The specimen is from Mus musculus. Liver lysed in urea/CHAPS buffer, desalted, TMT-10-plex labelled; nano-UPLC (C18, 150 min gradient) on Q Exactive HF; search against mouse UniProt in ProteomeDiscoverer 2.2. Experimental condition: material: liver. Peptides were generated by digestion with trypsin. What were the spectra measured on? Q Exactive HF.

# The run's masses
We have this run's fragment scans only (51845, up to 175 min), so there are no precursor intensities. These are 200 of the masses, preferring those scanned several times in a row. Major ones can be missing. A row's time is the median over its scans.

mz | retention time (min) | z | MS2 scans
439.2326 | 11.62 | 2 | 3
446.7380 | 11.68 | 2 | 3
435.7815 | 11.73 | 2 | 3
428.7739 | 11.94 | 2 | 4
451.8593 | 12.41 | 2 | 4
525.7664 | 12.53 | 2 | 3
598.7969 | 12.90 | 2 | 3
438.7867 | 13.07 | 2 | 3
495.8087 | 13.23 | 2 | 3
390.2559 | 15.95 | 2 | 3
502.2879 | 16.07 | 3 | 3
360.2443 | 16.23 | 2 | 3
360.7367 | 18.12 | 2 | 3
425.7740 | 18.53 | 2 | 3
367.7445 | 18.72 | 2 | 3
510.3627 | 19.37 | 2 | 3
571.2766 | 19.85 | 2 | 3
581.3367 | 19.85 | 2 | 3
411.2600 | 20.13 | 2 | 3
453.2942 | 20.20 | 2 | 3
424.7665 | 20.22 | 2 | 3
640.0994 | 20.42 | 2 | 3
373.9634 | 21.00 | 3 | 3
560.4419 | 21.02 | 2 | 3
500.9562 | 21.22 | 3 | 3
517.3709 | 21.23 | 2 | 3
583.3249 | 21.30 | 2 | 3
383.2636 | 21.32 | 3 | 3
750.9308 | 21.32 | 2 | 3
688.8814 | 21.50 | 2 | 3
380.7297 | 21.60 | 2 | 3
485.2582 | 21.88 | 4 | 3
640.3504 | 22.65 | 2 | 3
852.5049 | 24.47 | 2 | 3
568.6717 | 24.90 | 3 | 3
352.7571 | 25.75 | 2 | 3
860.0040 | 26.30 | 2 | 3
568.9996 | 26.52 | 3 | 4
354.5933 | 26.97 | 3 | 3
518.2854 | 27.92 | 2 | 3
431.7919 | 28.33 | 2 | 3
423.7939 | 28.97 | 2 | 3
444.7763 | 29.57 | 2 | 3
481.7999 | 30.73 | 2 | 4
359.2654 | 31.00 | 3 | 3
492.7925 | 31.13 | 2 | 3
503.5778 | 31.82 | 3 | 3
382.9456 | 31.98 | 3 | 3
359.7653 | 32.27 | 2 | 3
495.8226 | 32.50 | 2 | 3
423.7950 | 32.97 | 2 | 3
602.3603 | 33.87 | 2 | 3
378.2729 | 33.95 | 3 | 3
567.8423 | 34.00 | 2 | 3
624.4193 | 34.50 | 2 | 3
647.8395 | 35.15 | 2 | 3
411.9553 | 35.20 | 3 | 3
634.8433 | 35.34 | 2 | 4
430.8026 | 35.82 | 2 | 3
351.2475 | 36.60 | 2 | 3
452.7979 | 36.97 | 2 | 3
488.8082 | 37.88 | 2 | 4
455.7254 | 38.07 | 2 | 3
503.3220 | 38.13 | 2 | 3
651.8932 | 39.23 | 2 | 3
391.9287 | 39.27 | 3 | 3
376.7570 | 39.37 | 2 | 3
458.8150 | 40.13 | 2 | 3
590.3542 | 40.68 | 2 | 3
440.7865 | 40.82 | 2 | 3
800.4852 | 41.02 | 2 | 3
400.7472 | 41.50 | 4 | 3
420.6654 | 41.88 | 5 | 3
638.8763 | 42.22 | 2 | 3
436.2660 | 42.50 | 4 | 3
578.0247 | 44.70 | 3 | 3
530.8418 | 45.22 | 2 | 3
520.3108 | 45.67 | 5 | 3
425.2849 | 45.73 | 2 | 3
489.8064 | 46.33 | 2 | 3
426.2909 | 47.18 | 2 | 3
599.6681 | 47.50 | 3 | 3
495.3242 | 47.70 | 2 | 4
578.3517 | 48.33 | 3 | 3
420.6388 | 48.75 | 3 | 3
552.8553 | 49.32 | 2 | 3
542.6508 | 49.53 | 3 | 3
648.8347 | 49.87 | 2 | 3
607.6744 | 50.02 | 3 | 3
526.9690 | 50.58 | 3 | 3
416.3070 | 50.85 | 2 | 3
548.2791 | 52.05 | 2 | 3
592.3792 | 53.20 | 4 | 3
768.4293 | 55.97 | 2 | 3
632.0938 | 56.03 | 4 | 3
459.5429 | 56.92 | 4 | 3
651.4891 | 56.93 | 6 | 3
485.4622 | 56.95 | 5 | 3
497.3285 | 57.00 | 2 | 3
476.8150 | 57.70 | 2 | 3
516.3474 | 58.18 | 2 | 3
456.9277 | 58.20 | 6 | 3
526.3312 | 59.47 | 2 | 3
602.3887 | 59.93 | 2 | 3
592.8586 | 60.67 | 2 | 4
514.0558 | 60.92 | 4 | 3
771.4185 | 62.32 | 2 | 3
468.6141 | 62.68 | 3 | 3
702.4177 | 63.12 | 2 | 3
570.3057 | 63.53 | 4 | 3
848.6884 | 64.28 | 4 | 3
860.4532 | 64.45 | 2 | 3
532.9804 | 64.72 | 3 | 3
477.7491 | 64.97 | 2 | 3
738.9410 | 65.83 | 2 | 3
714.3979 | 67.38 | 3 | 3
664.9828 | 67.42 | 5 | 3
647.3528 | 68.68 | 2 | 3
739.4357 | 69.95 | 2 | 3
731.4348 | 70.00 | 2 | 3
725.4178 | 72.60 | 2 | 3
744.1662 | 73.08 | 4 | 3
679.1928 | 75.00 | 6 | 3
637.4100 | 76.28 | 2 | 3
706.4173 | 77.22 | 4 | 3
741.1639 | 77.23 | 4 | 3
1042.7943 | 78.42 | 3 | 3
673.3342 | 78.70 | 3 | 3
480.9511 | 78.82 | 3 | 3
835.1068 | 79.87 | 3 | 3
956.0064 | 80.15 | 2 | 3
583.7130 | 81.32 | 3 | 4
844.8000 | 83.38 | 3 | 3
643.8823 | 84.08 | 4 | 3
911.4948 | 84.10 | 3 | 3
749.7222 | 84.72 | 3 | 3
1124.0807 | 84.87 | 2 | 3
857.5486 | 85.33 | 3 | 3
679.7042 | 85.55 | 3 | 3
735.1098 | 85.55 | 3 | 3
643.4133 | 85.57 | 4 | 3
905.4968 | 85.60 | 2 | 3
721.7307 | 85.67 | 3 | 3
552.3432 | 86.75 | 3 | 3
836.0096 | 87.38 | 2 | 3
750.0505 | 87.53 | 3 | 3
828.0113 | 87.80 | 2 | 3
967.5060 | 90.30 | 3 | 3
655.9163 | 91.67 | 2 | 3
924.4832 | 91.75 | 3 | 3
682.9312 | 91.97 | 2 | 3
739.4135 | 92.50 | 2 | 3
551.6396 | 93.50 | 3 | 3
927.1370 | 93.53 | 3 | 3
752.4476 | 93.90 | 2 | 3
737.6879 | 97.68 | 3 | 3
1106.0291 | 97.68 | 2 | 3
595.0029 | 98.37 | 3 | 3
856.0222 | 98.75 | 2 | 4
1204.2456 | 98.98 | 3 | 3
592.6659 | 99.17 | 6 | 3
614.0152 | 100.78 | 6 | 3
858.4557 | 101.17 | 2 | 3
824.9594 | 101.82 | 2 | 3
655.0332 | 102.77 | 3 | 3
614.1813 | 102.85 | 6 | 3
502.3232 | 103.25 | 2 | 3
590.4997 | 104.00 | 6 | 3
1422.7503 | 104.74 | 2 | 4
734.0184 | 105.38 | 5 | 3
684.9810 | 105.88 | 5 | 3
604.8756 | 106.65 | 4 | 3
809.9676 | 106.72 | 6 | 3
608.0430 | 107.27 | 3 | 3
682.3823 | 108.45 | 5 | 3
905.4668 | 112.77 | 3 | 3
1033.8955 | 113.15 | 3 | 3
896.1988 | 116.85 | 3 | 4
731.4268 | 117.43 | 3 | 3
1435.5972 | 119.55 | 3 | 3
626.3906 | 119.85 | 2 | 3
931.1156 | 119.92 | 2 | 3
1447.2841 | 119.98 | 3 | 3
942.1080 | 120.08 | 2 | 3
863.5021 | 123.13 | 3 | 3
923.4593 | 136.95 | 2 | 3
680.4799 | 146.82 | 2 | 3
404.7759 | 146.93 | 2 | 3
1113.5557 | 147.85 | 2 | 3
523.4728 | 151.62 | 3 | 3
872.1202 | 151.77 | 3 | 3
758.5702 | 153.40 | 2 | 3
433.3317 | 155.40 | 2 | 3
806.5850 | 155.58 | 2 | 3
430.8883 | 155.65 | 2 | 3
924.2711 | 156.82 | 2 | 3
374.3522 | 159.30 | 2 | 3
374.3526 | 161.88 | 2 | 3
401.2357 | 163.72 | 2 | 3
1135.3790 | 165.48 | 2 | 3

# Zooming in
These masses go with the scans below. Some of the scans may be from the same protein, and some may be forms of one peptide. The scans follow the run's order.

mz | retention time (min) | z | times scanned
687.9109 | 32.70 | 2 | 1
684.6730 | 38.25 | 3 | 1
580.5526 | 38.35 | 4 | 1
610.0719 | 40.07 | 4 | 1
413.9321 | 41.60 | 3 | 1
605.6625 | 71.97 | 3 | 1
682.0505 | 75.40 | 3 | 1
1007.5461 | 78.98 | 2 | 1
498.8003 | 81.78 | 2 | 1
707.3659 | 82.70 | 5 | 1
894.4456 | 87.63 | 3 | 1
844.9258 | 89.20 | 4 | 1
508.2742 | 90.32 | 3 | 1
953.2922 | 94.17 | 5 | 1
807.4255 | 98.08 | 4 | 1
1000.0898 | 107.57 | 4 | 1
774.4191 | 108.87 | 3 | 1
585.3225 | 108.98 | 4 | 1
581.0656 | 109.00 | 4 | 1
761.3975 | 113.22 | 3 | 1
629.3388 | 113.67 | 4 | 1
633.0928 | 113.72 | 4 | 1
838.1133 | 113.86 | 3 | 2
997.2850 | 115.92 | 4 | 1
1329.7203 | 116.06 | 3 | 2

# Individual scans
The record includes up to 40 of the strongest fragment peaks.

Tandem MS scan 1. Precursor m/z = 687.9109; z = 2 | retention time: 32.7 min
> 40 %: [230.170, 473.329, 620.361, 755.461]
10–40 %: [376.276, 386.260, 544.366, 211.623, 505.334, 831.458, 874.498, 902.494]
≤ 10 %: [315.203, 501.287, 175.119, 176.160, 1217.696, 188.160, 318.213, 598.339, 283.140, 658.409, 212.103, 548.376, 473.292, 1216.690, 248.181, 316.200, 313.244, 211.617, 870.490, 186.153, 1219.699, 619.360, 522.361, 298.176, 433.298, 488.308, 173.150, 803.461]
Leading candidate: FK[TMT6plex]DPNAPK[TMT6plex] - 99%
Matched peaks: 376.276: y1 | 473.329: y2 | 544.366: y3 | 658.409: y4 | 755.461: y5 | 870.490: y6 | 505.334: b2 | 620.361: b3 | 831.458: b5 | 902.494: b6 | 488.308: b2-NH3 | 803.461: a5 | 874.498: a6 | 212.103: internal PN | 283.140: internal PNA | 473.292: internal K[TMT6plex]D | 230.170: cleaved tag

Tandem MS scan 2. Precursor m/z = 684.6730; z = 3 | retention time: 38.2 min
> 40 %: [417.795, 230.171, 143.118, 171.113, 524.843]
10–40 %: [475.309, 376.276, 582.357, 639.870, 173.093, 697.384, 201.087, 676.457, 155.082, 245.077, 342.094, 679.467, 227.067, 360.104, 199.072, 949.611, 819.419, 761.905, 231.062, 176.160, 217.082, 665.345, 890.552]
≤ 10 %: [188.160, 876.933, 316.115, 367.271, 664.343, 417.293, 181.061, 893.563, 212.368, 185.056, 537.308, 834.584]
Leading candidate: VAEDDEDDDVDTK[TMT6plex]K[TMT6plex] - 99%
Matched peaks: 376.276: y1 | 367.271: y2++ | 834.584: y3 | 417.795: y3++ | 949.611: y4 | 475.309: y4++ | 524.843: y5++ | 582.357: y6++ | 639.870: y7++ | 697.384: y8++ | 761.905: y9++ | 819.419: y10++ | 876.933: y11++ | 171.113: b2 | 143.118: a2 | 173.093: internal AE-CO | 199.072: internal DT-H2O | 201.087: internal AE | 217.082: internal DT | 227.067: internal ED-H2O | 231.062: internal DD | 245.077: internal ED | 316.115: internal AED | 342.094: internal EDD-H2O | 360.104: internal EDD | 230.171: cleaved tag

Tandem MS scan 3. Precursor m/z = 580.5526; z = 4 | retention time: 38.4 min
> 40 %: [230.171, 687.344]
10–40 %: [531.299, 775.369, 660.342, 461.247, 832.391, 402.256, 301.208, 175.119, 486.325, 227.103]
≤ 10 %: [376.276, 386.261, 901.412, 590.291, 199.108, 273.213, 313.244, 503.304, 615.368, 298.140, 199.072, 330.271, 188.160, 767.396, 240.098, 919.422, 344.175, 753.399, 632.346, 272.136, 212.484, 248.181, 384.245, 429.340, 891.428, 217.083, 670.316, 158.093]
Leading candidate: [TMT6plex]-ATEEDGSEQK[TMT6plex]VPEATNR - 99%
Matched peaks: 175.119: y1 | 461.247: y4 | 590.291: y5 | 687.344: y6 | 344.175: y6++ | 301.208: b1 | 402.256: b2 | 531.299: b3 | 660.342: b4 | 775.369: b5 | 832.391: b6 | 919.422: b7 | 767.396: b10++ | 158.093: y1-NH3 | 272.136: y2-NH3 | 670.316: y6-NH3 | 384.245: b2-H2O | 901.412: b7-H2O | 273.213: a1 | 503.304: a3 | 632.346: a4 | 891.428: a7 | 199.072: internal SE-H2O | 199.108: internal PE-CO | 217.083: internal SE | 227.103: internal PE | 298.140: internal PEA | 486.325: internal QK[TMT6plex] | 615.368: internal EQK[TMT6plex] | 230.171: cleaved tag

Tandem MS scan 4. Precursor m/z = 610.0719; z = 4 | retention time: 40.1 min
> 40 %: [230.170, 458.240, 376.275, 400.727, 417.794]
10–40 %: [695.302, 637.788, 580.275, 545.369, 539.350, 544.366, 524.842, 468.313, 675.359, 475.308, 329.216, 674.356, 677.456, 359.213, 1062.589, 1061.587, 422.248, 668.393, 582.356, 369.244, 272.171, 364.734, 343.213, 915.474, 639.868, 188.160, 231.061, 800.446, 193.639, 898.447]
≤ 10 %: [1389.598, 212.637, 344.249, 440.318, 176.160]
Compared with scan 2, the neutral mass is about 385.26 Da heavier. Recurring here: that scan's y1, y3++, y4++, y5++, y6++ and y7++.
Leading candidate: [TMT6plex]-RVAEDDEDDDVDTK[TMT6plex]K[TMT6plex] - 99%
Matched peaks: 376.275: y1 | 417.794: y3++ | 475.308: y4++ | 524.842: y5++ | 582.356: y6++ | 639.868: y7++ | 193.639: b1++ | 343.213: b4++ | 800.446: b5 | 400.727: b5++ | 915.474: b6 | 458.240: b6++ | 580.275: b8++ | 637.788: b9++ | 1389.598: b10 | 695.302: b10++ | 468.313: b2-NH3 | 539.350: b3-NH3 | 668.393: b4-NH3 | 898.447: b6-NH3 | 231.061: internal DD | 230.170: cleaved tag

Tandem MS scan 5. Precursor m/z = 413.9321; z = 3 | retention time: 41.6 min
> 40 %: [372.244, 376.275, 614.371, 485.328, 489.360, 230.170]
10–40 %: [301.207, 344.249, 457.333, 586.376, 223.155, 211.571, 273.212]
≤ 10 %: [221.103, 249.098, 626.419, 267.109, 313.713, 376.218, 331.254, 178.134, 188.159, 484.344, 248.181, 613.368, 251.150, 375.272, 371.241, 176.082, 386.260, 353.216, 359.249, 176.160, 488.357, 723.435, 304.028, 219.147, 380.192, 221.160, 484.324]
Leading candidate: [TMT6plex]-AAIEHIK[TMT6plex] - 99%
Matched peaks: 376.275: y1 | 489.360: y2 | 626.419: y3 | 313.713: y3++ | 301.207: b1 | 372.244: b2 | 485.328: b3 | 614.371: b4 | 376.218: b5++ | 359.249: y1-NH3 | 273.212: a1 | 344.249: a2 | 457.333: a3 | 586.376: a4 | 223.155: internal HI-CO | 249.098: internal EH-H2O | 251.150: internal HI | 267.109: internal EH | 380.192: internal IEH | 230.170: cleaved tag

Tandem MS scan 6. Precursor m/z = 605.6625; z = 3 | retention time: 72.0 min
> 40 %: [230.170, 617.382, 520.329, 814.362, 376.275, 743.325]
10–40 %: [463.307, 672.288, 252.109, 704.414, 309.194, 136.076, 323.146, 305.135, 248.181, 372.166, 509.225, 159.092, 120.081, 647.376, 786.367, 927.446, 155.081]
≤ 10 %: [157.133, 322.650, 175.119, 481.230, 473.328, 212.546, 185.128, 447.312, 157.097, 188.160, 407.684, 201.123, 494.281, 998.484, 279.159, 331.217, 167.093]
Leading candidate: HNAWYAALALSPGSK[TMT6plex] - 99%
Matched peaks: 376.275: y1 | 463.307: y2 | 520.329: y3 | 617.382: y4 | 309.194: y4++ | 704.414: y5 | 252.109: b2 | 323.146: b3 | 509.225: b4 | 672.288: b5 | 743.325: b6 | 372.166: b6++ | 814.362: b7 | 407.684: b7++ | 927.446: b8 | 998.484: b9 | 305.135: b3-H2O | 481.230: a4 | 786.367: a7 | 155.081: internal PG | 157.133: internal AL-CO | 185.128: internal AL | 201.123: internal LS | 136.076: imm(Y) | 159.092: imm(W) | 230.170: cleaved tag

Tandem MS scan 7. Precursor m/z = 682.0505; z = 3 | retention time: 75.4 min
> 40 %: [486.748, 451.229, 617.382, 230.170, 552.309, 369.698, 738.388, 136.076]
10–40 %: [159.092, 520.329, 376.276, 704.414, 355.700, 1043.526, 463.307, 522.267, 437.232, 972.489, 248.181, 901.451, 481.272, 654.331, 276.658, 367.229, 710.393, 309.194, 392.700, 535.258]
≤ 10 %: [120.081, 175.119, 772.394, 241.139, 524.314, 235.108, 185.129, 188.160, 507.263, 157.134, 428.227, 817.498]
Compared with scan 6, this peptide measures about 229.16 Da heavier. The peaks in common include scan 6's y1, y2, y3, y4, y4++ and y5. Moved by the same mass: scan 6's b2 to 481.272, b3 to 552.309, b4 to 738.388, b5 to 901.451, b6 to 972.489.
Leading candidate: [TMT6plex]-HNAWYAALALSPGSK[TMT6plex] - 99%
Matched peaks: 376.276: y1 | 463.307: y2 | 520.329: y3 | 617.382: y4 | 309.194: y4++ | 704.414: y5 | 817.498: y6 | 367.229: b1 | 481.272: b2 | 241.139: b2++ | 552.309: b3 | 276.658: b3++ | 738.388: b4 | 369.698: b4++ | 901.451: b5 | 451.229: b5++ | 972.489: b6 | 486.748: b6++ | 1043.526: b7 | 522.267: b7++ | 524.314: a3 | 710.393: a4 | 157.134: internal AL-CO | 185.129: internal AL | 235.108: internal YA | 136.076: imm(Y) | 159.092: imm(W) | 230.170: cleaved tag

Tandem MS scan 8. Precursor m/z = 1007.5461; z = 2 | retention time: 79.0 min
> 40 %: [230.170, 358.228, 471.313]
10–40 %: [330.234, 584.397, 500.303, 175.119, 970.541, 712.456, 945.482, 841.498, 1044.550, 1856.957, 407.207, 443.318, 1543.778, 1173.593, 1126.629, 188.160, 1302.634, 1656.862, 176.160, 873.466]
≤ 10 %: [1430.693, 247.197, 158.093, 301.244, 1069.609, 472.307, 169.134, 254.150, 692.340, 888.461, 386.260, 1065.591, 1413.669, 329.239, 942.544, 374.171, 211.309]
Leading candidate: [TMT6plex]-QLLQEEVGPVGVETMR - 99%
Matched peaks: 175.119: y1 | 407.207: y3 | 692.340: y6 | 888.461: y8 | 945.482: y9 | 1044.550: y10 | 1173.593: y11 | 1302.634: y12 | 1430.693: y13 | 1543.778: y14 | 1656.862: y15 | 358.228: b1 | 471.313: b2 | 584.397: b3 | 712.456: b4 | 841.498: b5 | 970.541: b6 | 1069.609: b7 | 1126.629: b8 | 158.093: y1-NH3 | 1413.669: y13-NH3 | 330.234: a1 | 443.318: a2 | 942.544: a6 | 254.150: internal VGP | 230.170: cleaved tag

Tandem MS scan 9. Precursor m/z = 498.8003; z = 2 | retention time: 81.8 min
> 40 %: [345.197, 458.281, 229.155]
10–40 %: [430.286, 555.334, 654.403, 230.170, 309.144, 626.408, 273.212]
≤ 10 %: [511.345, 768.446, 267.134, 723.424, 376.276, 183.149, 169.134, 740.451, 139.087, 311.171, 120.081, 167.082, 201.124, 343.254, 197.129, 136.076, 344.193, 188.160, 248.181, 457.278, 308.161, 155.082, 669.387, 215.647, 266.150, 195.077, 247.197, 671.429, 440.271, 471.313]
Leading candidate: [TMT6plex]-DIPVNPL - 90%
Matched peaks: 229.155: y2 | 345.197: b1 | 458.281: b2 | 555.334: b3 | 654.403: b4 | 768.446: b5 | 440.271: b2-H2O | 430.286: a2 | 626.408: a4 | 740.451: a5 | 169.134: internal PV-CO | 197.129: internal PV | 311.171: internal PVN | 230.170: cleaved tag

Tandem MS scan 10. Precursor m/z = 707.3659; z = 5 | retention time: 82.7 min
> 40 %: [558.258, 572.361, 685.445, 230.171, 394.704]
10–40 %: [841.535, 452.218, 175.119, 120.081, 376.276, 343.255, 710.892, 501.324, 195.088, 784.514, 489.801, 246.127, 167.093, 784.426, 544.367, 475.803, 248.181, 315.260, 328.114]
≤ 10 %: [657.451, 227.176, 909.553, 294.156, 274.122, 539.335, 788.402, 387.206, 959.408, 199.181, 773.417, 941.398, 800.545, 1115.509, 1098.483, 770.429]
Leading candidate: [TMT6plex]-LTGAIVGHVGDGNFHC[Carbamidomethyl]ILLVDPDDAEEQRR - 90%
Matched peaks: 175.119: y1 | 788.402: y6 | 394.704: y6++ | 452.218: y7++ | 1115.509: y9 | 558.258: y9++ | 343.255: b1 | 501.324: b3 | 572.361: b4 | 685.445: b5 | 784.514: b6 | 841.535: b7 | 489.801: b8++ | 539.335: b9++ | 710.892: b13++ | 784.426: b14++ | 1098.483: y9-NH3 | 315.260: a1 | 544.367: a4 | 657.451: a5 | 167.093: internal GH-CO | 195.088: internal GH | 199.181: internal IL-CO | 227.176: internal IL | 246.127: internal C[Carbamidomethyl]I-CO | 274.122: internal C[Carbamidomethyl]I | 294.156: internal VGH | 328.114: internal DPD | 387.206: internal C[Carbamidomethyl]IL | 120.081: imm(F) | 230.171: cleaved tag

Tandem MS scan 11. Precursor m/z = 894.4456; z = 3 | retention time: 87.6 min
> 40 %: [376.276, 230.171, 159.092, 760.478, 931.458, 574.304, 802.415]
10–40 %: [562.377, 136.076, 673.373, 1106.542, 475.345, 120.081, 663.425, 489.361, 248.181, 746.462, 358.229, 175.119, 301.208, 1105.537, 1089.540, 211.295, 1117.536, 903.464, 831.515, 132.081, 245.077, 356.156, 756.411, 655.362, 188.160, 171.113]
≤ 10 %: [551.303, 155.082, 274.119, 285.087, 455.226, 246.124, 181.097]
Leading candidate: [TMT6plex]-QTDVEEWTSWDEDAPTSVK[TMT6plex] - 90%
Matched peaks: 376.276: y1 | 475.345: y2 | 562.377: y3 | 663.425: y4 | 760.478: y5 | 831.515: y6 | 358.229: b1 | 574.304: b3 | 673.373: b4 | 802.415: b5 | 931.458: b6 | 1117.536: b7 | 655.362: b4-H2O | 903.464: a6 | 1089.540: a7 | 245.077: internal DE | 246.124: internal SW-CO | 274.119: internal SW | 159.092: imm(W) | 230.171: cleaved tag

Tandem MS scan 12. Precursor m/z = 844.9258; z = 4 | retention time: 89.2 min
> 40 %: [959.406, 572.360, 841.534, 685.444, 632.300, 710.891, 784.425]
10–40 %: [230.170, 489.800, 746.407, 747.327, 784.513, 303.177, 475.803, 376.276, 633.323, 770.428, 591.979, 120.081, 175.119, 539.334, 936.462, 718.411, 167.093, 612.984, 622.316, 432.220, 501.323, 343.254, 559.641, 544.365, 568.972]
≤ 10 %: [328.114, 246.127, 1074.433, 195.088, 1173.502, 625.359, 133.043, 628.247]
Compared with scan 10, the neutral mass is about 156.12 Da lighter. The peaks in common include scan 10's b5, b6, b7, b8++, b9++, b13++, b14++ and y1. Moved by the same mass: scan 10's y9 to 959.406 (y8 here).
Leading candidate: [TMT6plex]-LTGAIVGHVGDGNFHC[Carbamidomethyl]ILLVDPDDAEEQR - 99%
Matched peaks: 175.119: y1 | 303.177: y2 | 432.220: y3 | 632.300: y5 | 747.327: y6 | 959.406: y8 | 1074.433: y9 | 1173.502: y10 | 343.254: b1 | 501.323: b3 | 572.360: b4 | 685.444: b5 | 784.513: b6 | 841.534: b7 | 489.800: b8++ | 539.334: b9++ | 625.359: b11++ | 710.891: b13++ | 784.425: b14++ | 568.972: b15+++ | 622.316: b16+++ | 544.365: a4 | 167.093: internal GH-CO | 195.088: internal GH | 328.114: internal DPD | 120.081: imm(F) | 133.043: imm(C(cam)) | 230.170: cleaved tag

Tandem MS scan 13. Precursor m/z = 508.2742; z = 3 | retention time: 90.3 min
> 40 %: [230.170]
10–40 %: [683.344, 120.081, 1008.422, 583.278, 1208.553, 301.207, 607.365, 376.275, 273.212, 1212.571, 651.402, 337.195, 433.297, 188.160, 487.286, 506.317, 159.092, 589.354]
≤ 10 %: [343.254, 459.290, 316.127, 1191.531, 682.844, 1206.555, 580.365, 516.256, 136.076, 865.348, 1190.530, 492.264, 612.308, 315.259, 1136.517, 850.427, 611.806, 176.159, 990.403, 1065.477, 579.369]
Leading candidate: [TMT6plex]-AWFSEAFGK[TMT6plex], carrying a sodium ion in place of a proton (+21.982 Da) at an undetermined site - 90%
Matched peaks: 376.275: y1 | 433.297: y2 | 580.365: y3 | 651.402: y4 | 611.806: y8++ | 301.207: b1 | 487.286: b2 | 273.212: a1 | 459.290: a2 | 120.081: imm(F) | 159.092: imm(W) | 230.170: cleaved tag | 612.308: y8++ isotope

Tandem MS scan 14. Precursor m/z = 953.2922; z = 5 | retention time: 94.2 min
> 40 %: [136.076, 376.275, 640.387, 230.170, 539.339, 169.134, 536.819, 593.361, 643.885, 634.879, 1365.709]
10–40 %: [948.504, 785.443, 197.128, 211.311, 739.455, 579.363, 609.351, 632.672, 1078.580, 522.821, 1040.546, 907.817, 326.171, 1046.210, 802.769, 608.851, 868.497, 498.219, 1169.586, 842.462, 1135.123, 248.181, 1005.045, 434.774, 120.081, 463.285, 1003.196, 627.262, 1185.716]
Leading candidate: [TMT6plex]-SK[TMT6plex]GHGFITPADGGPDIFLHISDVEGEYVPVEGDEVTYK[TMT6plex] - 99%
Matched peaks: 376.275: y1 | 539.339: y2 | 640.387: y3 | 739.455: y4 | 868.497: y5 | 1040.546: y7 | 1169.586: y8 | 1365.709: y10 | 434.774: b4++ | 463.285: b5++ | 536.819: b6++ | 1185.716: b7 | 593.361: b7++ | 643.885: b8++ | 785.443: b11++ | 842.462: b13++ | 948.504: b15++ | 632.672: b15+++ | 1005.045: b16++ | 1078.580: b17++ | 1135.123: b18++ | 802.769: b19+++ | 907.817: b22+++ | 634.879: b8-H2O++ | 169.134: internal VP-CO | 197.128: internal VP | 326.171: internal PDI | 498.219: internal PVEGD | 627.262: internal PVEGDE | 120.081: imm(F) | 136.076: imm(Y) | 230.170: cleaved tag

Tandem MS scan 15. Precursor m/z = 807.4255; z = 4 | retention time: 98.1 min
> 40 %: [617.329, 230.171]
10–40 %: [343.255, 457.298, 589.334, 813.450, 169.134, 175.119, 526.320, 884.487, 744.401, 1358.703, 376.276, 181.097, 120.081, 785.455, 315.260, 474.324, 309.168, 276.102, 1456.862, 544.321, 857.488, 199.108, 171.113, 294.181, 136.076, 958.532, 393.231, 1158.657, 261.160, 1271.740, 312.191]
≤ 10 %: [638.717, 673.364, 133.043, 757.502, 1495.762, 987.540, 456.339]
Leading candidate: [TMT6plex]-LNC[Carbamidomethyl]PVAPTLFLEFHGSQQTLAEQLQR - 99%
Matched peaks: 175.119: y1 | 544.321: y4 | 673.364: y5 | 744.401: y6 | 857.488: y7 | 958.532: y8 | 1358.703: y12 | 1495.762: y13 | 343.255: b1 | 457.298: b2 | 617.329: b3 | 813.450: b5 | 884.487: b6 | 315.260: a1 | 589.334: a3 | 785.455: a5 | 171.113: internal VA | 181.097: internal PT-H2O | 199.108: internal PT | 261.160: internal LF | 294.181: internal PTL-H2O | 312.191: internal PTL | 120.081: imm(F) | 133.043: imm(C(cam)) | 230.171: cleaved tag

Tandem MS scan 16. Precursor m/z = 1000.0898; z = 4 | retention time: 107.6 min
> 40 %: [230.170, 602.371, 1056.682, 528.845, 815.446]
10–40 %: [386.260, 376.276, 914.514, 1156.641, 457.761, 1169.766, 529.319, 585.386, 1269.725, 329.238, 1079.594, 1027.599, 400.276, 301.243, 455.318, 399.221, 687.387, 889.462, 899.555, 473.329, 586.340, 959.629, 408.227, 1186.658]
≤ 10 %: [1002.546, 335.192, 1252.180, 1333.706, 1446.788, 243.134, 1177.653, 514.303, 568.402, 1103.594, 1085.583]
Leading candidate: [TMT6plex]-VAEGTQVLELPFK[TMT6plex]GDDITMVLILPK[TMT6plex]PEK[TMT6plex] - 99%
Matched peaks: 376.276: y1 | 602.371: y3 | 959.629: y4 | 1056.682: y5 | 528.845: y5++ | 1169.766: y6 | 585.386: y6++ | 329.238: b1 | 400.276: b2 | 529.319: b3 | 586.340: b4 | 687.387: b5 | 815.446: b6 | 914.514: b7 | 1027.599: b8 | 1156.641: b9 | 1269.725: b10 | 1079.594: b16++ | 1186.658: b18++ | 1252.180: b19++ | 1177.653: b18-H2O++ | 301.243: a1 | 243.134: internal LE | 455.318: internal PK[TMT6plex] | 568.402: internal LPK[TMT6plex] | 889.462: internal PFK[TMT6plex]GDD | 230.170: cleaved tag

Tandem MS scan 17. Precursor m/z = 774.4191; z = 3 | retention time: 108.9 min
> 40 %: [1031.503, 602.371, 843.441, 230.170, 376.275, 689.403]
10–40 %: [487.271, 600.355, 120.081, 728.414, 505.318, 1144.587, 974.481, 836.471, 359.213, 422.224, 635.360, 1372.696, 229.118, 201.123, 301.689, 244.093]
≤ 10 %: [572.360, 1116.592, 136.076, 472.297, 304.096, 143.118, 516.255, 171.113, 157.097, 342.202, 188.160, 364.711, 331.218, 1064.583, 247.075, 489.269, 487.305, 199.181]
Leading candidate: [TMT6plex]-EQLQDMGLIDLFSPEK[TMT6plex] - 99%
Matched peaks: 376.275: y1 | 505.318: y2 | 602.371: y3 | 301.689: y3++ | 689.403: y4 | 836.471: y5 | 1064.583: y7 | 359.213: b1 | 487.271: b2 | 600.355: b3 | 728.414: b4 | 843.441: b5 | 974.481: b6 | 1031.503: b7 | 1144.587: b8 | 1372.696: b10 | 487.305: y2-H2O | 331.218: a1 | 572.360: a3 | 1116.592: a8 | 143.118: internal GL-CO | 171.113: internal GL | 201.123: internal ID-CO | 229.118: internal ID | 244.093: internal QD | 247.075: internal DM | 304.096: internal DMG | 342.202: internal LID | 489.269: internal IDLF | 120.081: imm(F) | 230.170: cleaved tag

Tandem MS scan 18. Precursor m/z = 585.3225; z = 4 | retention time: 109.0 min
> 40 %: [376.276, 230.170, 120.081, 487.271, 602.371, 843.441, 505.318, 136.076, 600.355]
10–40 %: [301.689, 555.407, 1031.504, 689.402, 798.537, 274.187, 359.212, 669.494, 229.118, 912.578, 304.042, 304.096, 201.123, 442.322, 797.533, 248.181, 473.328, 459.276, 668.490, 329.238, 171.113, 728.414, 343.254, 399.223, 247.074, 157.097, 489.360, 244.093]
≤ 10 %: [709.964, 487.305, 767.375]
Leading candidate: [TMT6plex]-EQLQDM[Oxidation]GLIDLFSPEK[TMT6plex] via the M+1 peak - 90%
Matched peaks: 376.276: y1 | 505.318: y2 | 602.371: y3 | 301.689: y3++ | 689.402: y4 | 359.212: b1 | 487.271: b2 | 600.355: b3 | 728.414: b4 | 843.441: b5 | 487.305: y2-H2O | 459.276: a2 | 171.113: internal GL | 201.123: internal ID-CO | 229.118: internal ID | 244.093: internal QD | 399.223: internal GLID | 120.081: imm(F) | 230.170: cleaved tag

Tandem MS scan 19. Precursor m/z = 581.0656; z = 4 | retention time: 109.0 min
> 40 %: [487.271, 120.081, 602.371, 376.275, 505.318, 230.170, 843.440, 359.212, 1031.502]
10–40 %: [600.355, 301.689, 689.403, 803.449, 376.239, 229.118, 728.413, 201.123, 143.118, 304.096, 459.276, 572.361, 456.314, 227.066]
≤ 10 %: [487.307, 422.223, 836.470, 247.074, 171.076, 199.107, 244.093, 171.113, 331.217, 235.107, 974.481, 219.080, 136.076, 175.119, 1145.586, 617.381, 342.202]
Same neutral mass as scan 17, at another charge and at about the same time. The peaks in common include scan 17's b6, b7, y1, y2, y3, y3++, y4 and y5.
Leading candidate: [TMT6plex]-EQLQDMGLIDLFSPEK[TMT6plex] - 99%
Matched peaks: 376.275: y1 | 505.318: y2 | 602.371: y3 | 301.689: y3++ | 689.403: y4 | 836.470: y5 | 359.212: b1 | 487.271: b2 | 600.355: b3 | 728.413: b4 | 843.440: b5 | 974.481: b6 | 1031.502: b7 | 487.307: y2-H2O | 331.217: a1 | 459.276: a2 | 572.361: a3 | 143.118: internal GL-CO | 171.113: internal GL | 201.123: internal ID-CO | 219.080: internal DM-CO | 229.118: internal ID | 235.107: internal FS | 244.093: internal QD | 247.074: internal DM | 304.096: internal DMG | 342.202: internal LID | 120.081: imm(F) | 230.170: cleaved tag

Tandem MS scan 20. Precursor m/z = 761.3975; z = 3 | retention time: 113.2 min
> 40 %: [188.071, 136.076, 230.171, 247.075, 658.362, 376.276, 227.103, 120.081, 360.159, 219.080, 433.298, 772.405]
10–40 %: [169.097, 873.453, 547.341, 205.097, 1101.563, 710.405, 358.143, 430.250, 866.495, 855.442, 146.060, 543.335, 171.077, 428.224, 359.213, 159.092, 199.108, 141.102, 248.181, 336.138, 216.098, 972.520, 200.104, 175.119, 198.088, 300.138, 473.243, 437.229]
Leading candidate: DMIILPEMVGSMVGVYNGK[TMT6plex] - 90%
Matched peaks: 376.276: y1 | 433.298: y2 | 547.341: y3 | 710.405: y4 | 866.495: y6 | 247.075: b2 | 360.159: b3 | 473.243: b4 | 219.080: a2 | 358.143: internal PEM | 136.076: imm(Y) | 230.171: cleaved tag

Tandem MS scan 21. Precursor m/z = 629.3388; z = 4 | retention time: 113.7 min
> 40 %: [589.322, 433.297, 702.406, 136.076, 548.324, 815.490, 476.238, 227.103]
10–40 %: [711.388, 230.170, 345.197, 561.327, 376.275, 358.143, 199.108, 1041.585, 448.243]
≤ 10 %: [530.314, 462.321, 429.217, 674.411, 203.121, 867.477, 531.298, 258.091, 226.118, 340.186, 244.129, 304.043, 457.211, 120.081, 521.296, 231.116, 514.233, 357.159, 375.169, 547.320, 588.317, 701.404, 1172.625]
Leading candidate: [TMT6plex]-DMIILPEMVGSMVGVYN[Deamidated]GK[TMT6plex] via the M+2 peak - 90%
Matched peaks: 376.275: y1 | 433.297: y2 | 548.324: y3 | 711.388: y4 | 867.477: y6 | 345.197: b1 | 476.238: b2 | 589.322: b3 | 702.406: b4 | 815.490: b5 | 1041.585: b7 | 1172.625: b8 | 530.314: y3-H2O | 531.298: y3-NH3 | 448.243: a2 | 561.327: a3 | 674.411: a4 | 199.108: internal PE-CO | 203.121: internal MV-CO | 226.118: internal VGS-H2O | 227.103: internal PE | 231.116: internal MV | 244.129: internal VGS | 340.186: internal LPE | 358.143: internal PEM | 375.169: internal MVGS | 457.211: internal PEMV | 514.233: internal PEMVG | 136.076: imm(Y) | 230.170: cleaved tag

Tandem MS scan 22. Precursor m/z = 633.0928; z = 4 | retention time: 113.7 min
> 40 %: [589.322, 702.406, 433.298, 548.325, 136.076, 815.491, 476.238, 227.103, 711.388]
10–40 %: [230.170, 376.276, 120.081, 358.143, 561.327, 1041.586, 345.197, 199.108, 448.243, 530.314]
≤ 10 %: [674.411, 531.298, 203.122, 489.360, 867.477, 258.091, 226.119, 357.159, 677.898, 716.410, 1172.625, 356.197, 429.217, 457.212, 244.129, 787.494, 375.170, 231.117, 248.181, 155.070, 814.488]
Leading candidate: [TMT6plex]-DMIILPEMVGSM[Oxidation]VGVYN[Deamidated]GK[TMT6plex] via the M+1 peak - 90%
Matched peaks: 376.276: y1 | 433.298: y2 | 548.325: y3 | 711.388: y4 | 356.197: y4++ | 867.477: y6 | 345.197: b1 | 476.238: b2 | 589.322: b3 | 702.406: b4 | 815.491: b5 | 1041.586: b7 | 1172.625: b8 | 530.314: y3-H2O | 531.298: y3-NH3 | 448.243: a2 | 561.327: a3 | 674.411: a4 | 787.494: a5 | 199.108: internal PE-CO | 203.122: internal MV-CO | 226.119: internal VGS-H2O | 227.103: internal PE | 231.117: internal MV | 244.129: internal VGS | 358.143: internal PEM | 375.170: internal MVGS | 457.212: internal PEMV | 136.076: imm(Y) | 230.170: cleaved tag

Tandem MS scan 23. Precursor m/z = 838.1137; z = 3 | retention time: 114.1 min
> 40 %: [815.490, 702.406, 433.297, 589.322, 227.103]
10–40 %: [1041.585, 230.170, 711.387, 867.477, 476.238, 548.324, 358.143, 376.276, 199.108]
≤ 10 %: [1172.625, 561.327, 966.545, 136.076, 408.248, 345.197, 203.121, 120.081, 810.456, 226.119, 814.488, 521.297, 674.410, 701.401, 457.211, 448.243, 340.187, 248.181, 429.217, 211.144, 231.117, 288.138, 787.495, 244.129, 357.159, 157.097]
Leading candidate: [TMT6plex]-DMIILPEMVGSMVGVYN[Deamidated]GK[TMT6plex] - 99%
Matched peaks: 376.276: y1 | 433.297: y2 | 548.324: y3 | 711.387: y4 | 810.456: y5 | 867.477: y6 | 966.545: y7 | 345.197: b1 | 476.238: b2 | 589.322: b3 | 702.406: b4 | 815.490: b5 | 1041.585: b7 | 1172.625: b8 | 448.243: a2 | 561.327: a3 | 674.410: a4 | 787.495: a5 | 157.097: internal VG | 199.108: internal PE-CO | 203.121: internal MV-CO | 211.144: internal LP | 226.119: internal VGS-H2O | 227.103: internal PE | 231.117: internal MV | 244.129: internal VGS | 288.138: internal MVG | 340.187: internal LPE | 358.143: internal PEM | 457.211: internal PEMV | 136.076: imm(Y) | 230.170: cleaved tag

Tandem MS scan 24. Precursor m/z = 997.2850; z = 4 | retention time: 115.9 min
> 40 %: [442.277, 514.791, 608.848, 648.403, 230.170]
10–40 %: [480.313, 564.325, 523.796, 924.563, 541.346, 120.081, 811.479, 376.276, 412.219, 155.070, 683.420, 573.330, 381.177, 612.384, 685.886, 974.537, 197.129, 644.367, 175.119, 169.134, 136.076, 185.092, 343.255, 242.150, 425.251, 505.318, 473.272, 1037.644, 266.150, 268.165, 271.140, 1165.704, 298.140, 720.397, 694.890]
Leading candidate: [TMT6plex]-LHPAPEATVAATC[Carbamidomethyl]AFPSVQAAVDSTVQILQAAVPVAR - 99%
Matched peaks: 175.119: y1 | 442.277: y4 | 541.346: y5 | 612.384: y6 | 683.420: y7 | 811.479: y8 | 924.563: y9 | 1037.644: y10 | 1165.704: y11 | 343.255: b1 | 480.313: b2 | 648.403: b4 | 473.272: b7++ | 523.796: b8++ | 573.330: b9++ | 608.848: b10++ | 644.367: b11++ | 694.890: b12++ | 425.251: y4-NH3 | 514.791: b8-H2O++ | 564.325: b9-H2O++ | 685.886: b12-H2O++ | 169.134: internal VP-CO | 185.092: internal PS | 197.129: internal VP | 242.150: internal QI | 266.150: internal PAP | 268.165: internal AVP | 271.140: internal QAA | 298.140: internal APE | 412.219: internal PSVQ | 120.081: imm(F) | 230.170: cleaved tag

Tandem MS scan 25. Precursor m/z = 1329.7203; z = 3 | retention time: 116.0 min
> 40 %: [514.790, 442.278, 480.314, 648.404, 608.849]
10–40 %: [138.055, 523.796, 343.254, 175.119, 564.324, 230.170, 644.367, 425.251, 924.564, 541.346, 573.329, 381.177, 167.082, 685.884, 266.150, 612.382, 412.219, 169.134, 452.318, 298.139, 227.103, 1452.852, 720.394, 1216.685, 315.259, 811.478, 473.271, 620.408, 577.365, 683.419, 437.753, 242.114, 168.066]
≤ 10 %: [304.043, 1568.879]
Leading candidate: [TMT6plex]-LHPAPEATVAATC[Carbamidomethyl]AFPSVQAAVDSTVQILQAAVPVAR via the M+1 peak - 98%
Matched peaks: 175.119: y1 | 442.278: y4 | 541.346: y5 | 612.382: y6 | 683.419: y7 | 811.478: y8 | 924.564: y9 | 1452.852: y14 | 343.254: b1 | 480.314: b2 | 577.365: b3 | 648.404: b4 | 437.753: b6++ | 473.271: b7++ | 523.796: b8++ | 573.329: b9++ | 1216.685: b10 | 608.849: b10++ | 644.367: b11++ | 425.251: y4-NH3 | 514.790: b8-H2O++ | 564.324: b9-H2O++ | 685.884: b12-H2O++ | 315.259: a1 | 452.318: a2 | 620.408: a4 | 227.103: internal PE | 266.150: internal PAP | 298.139: internal APE | 412.219: internal PSVQ | 230.170: cleaved tag

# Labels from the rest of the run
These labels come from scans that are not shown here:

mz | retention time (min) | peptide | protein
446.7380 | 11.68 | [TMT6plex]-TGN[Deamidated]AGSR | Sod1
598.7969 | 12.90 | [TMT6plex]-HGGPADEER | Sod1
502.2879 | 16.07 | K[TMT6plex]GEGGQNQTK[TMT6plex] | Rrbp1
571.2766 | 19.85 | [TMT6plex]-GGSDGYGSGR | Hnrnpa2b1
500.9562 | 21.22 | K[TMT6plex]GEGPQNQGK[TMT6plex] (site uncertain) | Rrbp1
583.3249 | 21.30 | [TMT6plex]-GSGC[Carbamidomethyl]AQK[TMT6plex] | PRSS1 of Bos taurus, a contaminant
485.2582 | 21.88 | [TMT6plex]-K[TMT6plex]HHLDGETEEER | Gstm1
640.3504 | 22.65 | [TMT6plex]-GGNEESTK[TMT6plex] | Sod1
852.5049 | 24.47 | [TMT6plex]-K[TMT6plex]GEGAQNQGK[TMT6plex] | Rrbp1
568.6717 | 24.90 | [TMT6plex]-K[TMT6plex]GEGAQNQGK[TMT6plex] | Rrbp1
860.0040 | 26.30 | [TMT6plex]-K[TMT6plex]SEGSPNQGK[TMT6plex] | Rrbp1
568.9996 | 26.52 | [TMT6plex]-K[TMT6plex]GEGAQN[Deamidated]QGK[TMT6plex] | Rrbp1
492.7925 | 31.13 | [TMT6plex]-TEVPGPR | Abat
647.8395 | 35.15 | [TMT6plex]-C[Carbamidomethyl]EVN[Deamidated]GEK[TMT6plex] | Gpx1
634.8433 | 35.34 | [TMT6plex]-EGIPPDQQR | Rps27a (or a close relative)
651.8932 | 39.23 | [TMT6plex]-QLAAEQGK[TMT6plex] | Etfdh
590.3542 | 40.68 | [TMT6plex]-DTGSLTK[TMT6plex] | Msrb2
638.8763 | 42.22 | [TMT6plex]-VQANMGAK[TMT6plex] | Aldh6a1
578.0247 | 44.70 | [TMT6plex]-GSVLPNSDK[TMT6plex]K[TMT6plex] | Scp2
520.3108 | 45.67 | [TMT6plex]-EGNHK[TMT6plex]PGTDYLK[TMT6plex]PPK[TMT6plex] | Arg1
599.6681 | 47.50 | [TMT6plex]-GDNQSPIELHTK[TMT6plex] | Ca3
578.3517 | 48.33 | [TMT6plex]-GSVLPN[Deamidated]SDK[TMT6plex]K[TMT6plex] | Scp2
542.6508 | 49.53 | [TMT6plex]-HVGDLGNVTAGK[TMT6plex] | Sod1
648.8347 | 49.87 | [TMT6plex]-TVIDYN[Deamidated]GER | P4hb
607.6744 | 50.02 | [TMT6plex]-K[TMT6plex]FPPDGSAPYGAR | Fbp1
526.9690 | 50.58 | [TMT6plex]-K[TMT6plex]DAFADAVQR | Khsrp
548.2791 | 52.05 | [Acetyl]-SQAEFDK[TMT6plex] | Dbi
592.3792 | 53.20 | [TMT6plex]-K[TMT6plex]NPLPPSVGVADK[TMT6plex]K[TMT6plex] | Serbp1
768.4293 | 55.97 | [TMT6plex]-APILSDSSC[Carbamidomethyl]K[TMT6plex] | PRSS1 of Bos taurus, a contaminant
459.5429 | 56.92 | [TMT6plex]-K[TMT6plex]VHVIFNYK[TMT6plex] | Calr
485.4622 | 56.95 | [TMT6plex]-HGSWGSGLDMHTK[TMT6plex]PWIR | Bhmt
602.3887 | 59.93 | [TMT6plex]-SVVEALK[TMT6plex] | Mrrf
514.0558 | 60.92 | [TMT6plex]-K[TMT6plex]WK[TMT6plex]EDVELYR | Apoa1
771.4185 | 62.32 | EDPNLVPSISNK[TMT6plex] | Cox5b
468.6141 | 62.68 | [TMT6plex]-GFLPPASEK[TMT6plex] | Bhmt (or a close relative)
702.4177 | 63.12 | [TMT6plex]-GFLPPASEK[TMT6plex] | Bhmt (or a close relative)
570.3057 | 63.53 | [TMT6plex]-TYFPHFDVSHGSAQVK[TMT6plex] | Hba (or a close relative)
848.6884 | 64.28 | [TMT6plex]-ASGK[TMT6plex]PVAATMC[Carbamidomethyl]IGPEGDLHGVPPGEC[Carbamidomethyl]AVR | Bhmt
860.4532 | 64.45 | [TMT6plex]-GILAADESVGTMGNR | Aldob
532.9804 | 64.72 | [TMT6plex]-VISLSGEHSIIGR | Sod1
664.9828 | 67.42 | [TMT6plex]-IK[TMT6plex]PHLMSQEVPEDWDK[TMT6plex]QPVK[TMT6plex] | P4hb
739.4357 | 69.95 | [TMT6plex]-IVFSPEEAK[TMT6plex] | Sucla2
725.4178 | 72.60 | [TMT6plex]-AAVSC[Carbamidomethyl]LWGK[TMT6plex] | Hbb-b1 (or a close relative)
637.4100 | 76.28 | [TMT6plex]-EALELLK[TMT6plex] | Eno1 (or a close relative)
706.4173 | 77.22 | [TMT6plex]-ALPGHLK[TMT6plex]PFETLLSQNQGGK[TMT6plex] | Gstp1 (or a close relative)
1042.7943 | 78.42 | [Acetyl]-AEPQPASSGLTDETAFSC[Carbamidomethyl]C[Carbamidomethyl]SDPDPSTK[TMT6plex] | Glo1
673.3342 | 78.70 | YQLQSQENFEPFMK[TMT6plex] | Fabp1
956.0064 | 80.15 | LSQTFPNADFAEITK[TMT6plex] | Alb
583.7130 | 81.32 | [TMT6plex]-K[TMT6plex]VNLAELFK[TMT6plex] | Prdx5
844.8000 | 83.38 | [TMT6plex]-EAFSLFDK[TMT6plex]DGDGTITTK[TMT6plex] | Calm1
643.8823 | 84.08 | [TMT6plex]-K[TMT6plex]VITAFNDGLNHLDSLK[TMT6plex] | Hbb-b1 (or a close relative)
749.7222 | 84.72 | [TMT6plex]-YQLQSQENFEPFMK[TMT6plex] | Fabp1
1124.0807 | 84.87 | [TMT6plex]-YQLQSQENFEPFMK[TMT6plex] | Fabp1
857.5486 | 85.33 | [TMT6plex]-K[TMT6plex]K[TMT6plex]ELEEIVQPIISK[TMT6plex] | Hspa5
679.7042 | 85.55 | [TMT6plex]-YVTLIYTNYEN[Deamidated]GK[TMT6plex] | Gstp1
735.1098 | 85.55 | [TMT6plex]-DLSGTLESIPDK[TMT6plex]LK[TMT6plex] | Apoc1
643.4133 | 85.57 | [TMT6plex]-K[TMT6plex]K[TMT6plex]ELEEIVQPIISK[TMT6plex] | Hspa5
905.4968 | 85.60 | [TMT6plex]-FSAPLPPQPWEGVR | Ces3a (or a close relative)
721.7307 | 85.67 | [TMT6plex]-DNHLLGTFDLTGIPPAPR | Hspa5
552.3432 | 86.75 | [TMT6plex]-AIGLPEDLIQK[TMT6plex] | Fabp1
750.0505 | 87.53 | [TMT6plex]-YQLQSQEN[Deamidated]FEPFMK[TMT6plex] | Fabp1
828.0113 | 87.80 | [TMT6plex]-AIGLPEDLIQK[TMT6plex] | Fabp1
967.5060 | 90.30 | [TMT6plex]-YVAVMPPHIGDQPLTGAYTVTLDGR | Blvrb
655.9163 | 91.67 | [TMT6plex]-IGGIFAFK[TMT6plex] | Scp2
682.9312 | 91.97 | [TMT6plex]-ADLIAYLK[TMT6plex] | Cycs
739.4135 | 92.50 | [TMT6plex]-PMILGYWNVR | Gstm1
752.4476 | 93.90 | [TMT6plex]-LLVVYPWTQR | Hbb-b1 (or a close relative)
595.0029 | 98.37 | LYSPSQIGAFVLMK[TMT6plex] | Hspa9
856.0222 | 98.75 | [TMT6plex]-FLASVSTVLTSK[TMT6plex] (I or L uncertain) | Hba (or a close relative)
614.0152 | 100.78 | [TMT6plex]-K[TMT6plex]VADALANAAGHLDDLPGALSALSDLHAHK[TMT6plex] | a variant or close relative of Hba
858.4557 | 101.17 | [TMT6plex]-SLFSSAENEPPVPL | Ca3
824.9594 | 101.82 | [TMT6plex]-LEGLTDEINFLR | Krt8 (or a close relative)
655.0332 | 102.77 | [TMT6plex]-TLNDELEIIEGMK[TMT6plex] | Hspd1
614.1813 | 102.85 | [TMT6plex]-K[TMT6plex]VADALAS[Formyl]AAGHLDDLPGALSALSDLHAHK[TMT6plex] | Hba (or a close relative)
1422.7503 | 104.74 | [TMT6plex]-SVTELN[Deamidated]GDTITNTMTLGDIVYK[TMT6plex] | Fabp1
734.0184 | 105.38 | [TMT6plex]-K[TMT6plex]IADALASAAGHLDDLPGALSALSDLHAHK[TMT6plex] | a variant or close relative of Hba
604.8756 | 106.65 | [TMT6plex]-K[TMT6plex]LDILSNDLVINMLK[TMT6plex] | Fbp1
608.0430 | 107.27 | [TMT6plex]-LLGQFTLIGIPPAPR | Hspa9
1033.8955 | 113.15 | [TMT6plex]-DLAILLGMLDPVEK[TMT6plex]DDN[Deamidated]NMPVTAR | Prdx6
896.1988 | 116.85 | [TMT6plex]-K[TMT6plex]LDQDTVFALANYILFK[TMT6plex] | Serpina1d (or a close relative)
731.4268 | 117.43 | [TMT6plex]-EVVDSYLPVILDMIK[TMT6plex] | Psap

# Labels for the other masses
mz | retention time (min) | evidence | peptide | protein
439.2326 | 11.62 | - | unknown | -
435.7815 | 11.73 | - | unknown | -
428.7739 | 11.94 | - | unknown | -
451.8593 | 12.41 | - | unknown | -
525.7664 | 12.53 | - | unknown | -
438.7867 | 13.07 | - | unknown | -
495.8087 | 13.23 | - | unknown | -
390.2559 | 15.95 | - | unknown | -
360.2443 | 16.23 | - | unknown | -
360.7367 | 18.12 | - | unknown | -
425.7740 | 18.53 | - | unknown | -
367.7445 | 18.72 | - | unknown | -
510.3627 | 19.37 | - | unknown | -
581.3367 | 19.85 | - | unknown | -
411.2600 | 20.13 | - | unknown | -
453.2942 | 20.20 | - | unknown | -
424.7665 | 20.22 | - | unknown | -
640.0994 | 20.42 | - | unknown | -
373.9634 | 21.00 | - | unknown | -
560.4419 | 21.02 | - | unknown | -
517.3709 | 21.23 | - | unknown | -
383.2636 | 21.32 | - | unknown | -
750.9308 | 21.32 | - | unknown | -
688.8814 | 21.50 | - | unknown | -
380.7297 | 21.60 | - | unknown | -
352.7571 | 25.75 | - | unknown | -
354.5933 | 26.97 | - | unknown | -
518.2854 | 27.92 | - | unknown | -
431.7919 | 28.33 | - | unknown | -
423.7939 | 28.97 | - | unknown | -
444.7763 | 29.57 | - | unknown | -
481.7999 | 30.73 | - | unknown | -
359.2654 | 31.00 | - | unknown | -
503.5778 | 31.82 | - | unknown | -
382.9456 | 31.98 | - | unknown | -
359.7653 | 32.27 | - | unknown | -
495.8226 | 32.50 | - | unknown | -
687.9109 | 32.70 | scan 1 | FK[TMT6plex]DPNAPK[TMT6plex] | Hmgb1
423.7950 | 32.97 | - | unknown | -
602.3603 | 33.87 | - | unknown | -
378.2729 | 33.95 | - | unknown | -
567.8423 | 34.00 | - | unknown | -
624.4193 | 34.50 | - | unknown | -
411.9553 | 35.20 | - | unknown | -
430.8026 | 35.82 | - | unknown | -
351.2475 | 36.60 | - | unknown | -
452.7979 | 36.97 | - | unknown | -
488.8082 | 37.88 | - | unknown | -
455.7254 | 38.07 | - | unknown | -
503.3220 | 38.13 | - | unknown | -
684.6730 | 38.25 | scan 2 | VAEDDEDDDVDTK[TMT6plex]K[TMT6plex] | Ptma
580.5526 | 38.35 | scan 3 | [TMT6plex]-ATEEDGSEQK[TMT6plex]VPEATNR | Serpinc1
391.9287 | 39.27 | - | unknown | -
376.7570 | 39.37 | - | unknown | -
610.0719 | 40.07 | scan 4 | [TMT6plex]-RVAEDDEDDDVDTK[TMT6plex]K[TMT6plex] | Ptma
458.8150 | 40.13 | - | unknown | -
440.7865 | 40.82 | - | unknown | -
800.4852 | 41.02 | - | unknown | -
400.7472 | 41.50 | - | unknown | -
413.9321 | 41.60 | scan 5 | [TMT6plex]-AAIEHIK[TMT6plex] | Apoc1
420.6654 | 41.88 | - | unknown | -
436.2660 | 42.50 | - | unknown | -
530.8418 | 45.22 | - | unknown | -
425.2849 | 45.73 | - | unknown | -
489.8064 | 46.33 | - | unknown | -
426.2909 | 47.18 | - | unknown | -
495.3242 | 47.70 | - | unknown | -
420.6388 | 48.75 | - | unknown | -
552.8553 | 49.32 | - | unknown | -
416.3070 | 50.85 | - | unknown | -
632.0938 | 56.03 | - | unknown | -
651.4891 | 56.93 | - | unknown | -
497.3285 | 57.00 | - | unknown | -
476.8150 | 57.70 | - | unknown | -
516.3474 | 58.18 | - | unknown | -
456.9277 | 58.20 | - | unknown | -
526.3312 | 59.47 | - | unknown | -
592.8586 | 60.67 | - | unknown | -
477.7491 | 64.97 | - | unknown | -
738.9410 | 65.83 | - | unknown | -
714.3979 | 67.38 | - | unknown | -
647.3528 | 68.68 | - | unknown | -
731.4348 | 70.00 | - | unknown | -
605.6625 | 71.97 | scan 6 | HNAWYAALALSPGSK[TMT6plex] | Ldhd
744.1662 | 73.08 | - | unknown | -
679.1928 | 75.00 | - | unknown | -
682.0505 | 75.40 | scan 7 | [TMT6plex]-HNAWYAALALSPGSK[TMT6plex] | Ldhd
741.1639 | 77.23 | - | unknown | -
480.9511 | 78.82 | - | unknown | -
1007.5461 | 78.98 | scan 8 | [TMT6plex]-QLLQEEVGPVGVETMR | Ldhd
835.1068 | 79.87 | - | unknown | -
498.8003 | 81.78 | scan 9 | [TMT6plex]-DIPVNPL | Serpinc1
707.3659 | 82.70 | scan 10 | [TMT6plex]-LTGAIVGHVGDGNFHC[Carbamidomethyl]ILLVDPDDAEEQRR | Ldhd
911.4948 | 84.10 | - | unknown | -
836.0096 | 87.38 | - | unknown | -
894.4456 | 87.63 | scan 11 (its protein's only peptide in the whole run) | [TMT6plex]-QTDVEEWTSWDEDAPTSVK[TMT6plex] | Ebag9 (rests on one peptide)
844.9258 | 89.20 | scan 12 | [TMT6plex]-LTGAIVGHVGDGNFHC[Carbamidomethyl]ILLVDPDDAEEQR | Ldhd
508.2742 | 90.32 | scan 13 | [TMT6plex]-AWFSEAFGK[TMT6plex] with a sodium ion in place of a proton (+21.982 Da); the site is not settled | Apoc1
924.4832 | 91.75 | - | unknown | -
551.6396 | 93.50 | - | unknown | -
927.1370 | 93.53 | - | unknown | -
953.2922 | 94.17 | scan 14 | [TMT6plex]-SK[TMT6plex]GHGFITPADGGPDIFLHISDVEGEYVPVEGDEVTYK[TMT6plex] | Carhsp1
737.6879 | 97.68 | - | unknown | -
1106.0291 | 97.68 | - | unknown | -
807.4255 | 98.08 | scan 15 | [TMT6plex]-LNC[Carbamidomethyl]PVAPTLFLEFHGSQQTLAEQLQR | Ldhd
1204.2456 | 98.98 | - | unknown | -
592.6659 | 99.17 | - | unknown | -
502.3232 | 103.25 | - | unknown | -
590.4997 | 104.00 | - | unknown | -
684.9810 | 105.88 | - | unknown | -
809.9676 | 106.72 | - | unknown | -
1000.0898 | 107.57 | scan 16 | [TMT6plex]-VAEGTQVLELPFK[TMT6plex]GDDITMVLILPK[TMT6plex]PEK[TMT6plex] | Serpinc1
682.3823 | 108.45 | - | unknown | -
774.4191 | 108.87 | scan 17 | [TMT6plex]-EQLQDMGLIDLFSPEK[TMT6plex] | Serpinc1
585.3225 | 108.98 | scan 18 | [TMT6plex]-EQLQDM[Oxidation]GLIDLFSPEK[TMT6plex] via the M+1 peak | Serpinc1
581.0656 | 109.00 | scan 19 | [TMT6plex]-EQLQDMGLIDLFSPEK[TMT6plex] | Serpinc1
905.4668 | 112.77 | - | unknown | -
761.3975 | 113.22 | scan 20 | DMIILPEMVGSMVGVYNGK[TMT6plex] | Rps15
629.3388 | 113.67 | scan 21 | [TMT6plex]-DMIILPEMVGSMVGVYN[Deamidated]GK[TMT6plex] via the M+2 peak | Rps15
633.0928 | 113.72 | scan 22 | [TMT6plex]-DMIILPEMVGSM[Oxidation]VGVYN[Deamidated]GK[TMT6plex] via the M+1 peak | Rps15
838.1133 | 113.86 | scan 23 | [TMT6plex]-DMIILPEMVGSMVGVYN[Deamidated]GK[TMT6plex] | Rps15
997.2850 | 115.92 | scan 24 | [TMT6plex]-LHPAPEATVAATC[Carbamidomethyl]AFPSVQAAVDSTVQILQAAVPVAR | Ldhd
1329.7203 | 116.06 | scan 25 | [TMT6plex]-LHPAPEATVAATC[Carbamidomethyl]AFPSVQAAVDSTVQILQAAVPVAR via the M+1 peak | Ldhd
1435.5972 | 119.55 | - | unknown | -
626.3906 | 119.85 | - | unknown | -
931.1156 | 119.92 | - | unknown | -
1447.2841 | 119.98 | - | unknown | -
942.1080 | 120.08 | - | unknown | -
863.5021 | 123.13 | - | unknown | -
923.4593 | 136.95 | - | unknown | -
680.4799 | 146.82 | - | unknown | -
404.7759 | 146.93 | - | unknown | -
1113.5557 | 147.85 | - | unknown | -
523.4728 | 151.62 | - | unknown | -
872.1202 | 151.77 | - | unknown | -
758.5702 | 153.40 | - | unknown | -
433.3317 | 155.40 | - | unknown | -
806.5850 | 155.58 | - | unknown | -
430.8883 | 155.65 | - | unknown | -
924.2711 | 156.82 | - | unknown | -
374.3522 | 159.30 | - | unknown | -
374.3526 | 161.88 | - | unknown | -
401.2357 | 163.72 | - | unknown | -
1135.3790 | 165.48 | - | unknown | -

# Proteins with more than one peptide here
- Scans 2 and 4: 2 peptides of Prothymosin alpha (Ptma, P26350). These scans cover residues 90-104 of its 111 residues.
- Scans 3, 9, 16, 17, 18 and 19: 4 peptides of Antithrombin-III (Serpinc1, P32261). These scans cover residues 47-53, 63-79, 296-323 and 366-381 of its 465 residues.
- Scans 5 and 13: 2 peptides of Apolipoprotein C-I (Apoc1, P34928). These scans cover residues 54-60 and 70-78 of its 88 residues.
- Scans 6, 7, 8, 10, 12, 15, 24 and 25: 6 peptides of Probable D-lactate dehydrogenase, mitochondrial (Ldhd, Q7TNG8). These scans cover residues 239-275, 293-318, 348-362, 391-420 and 451-466 of its 484 residues.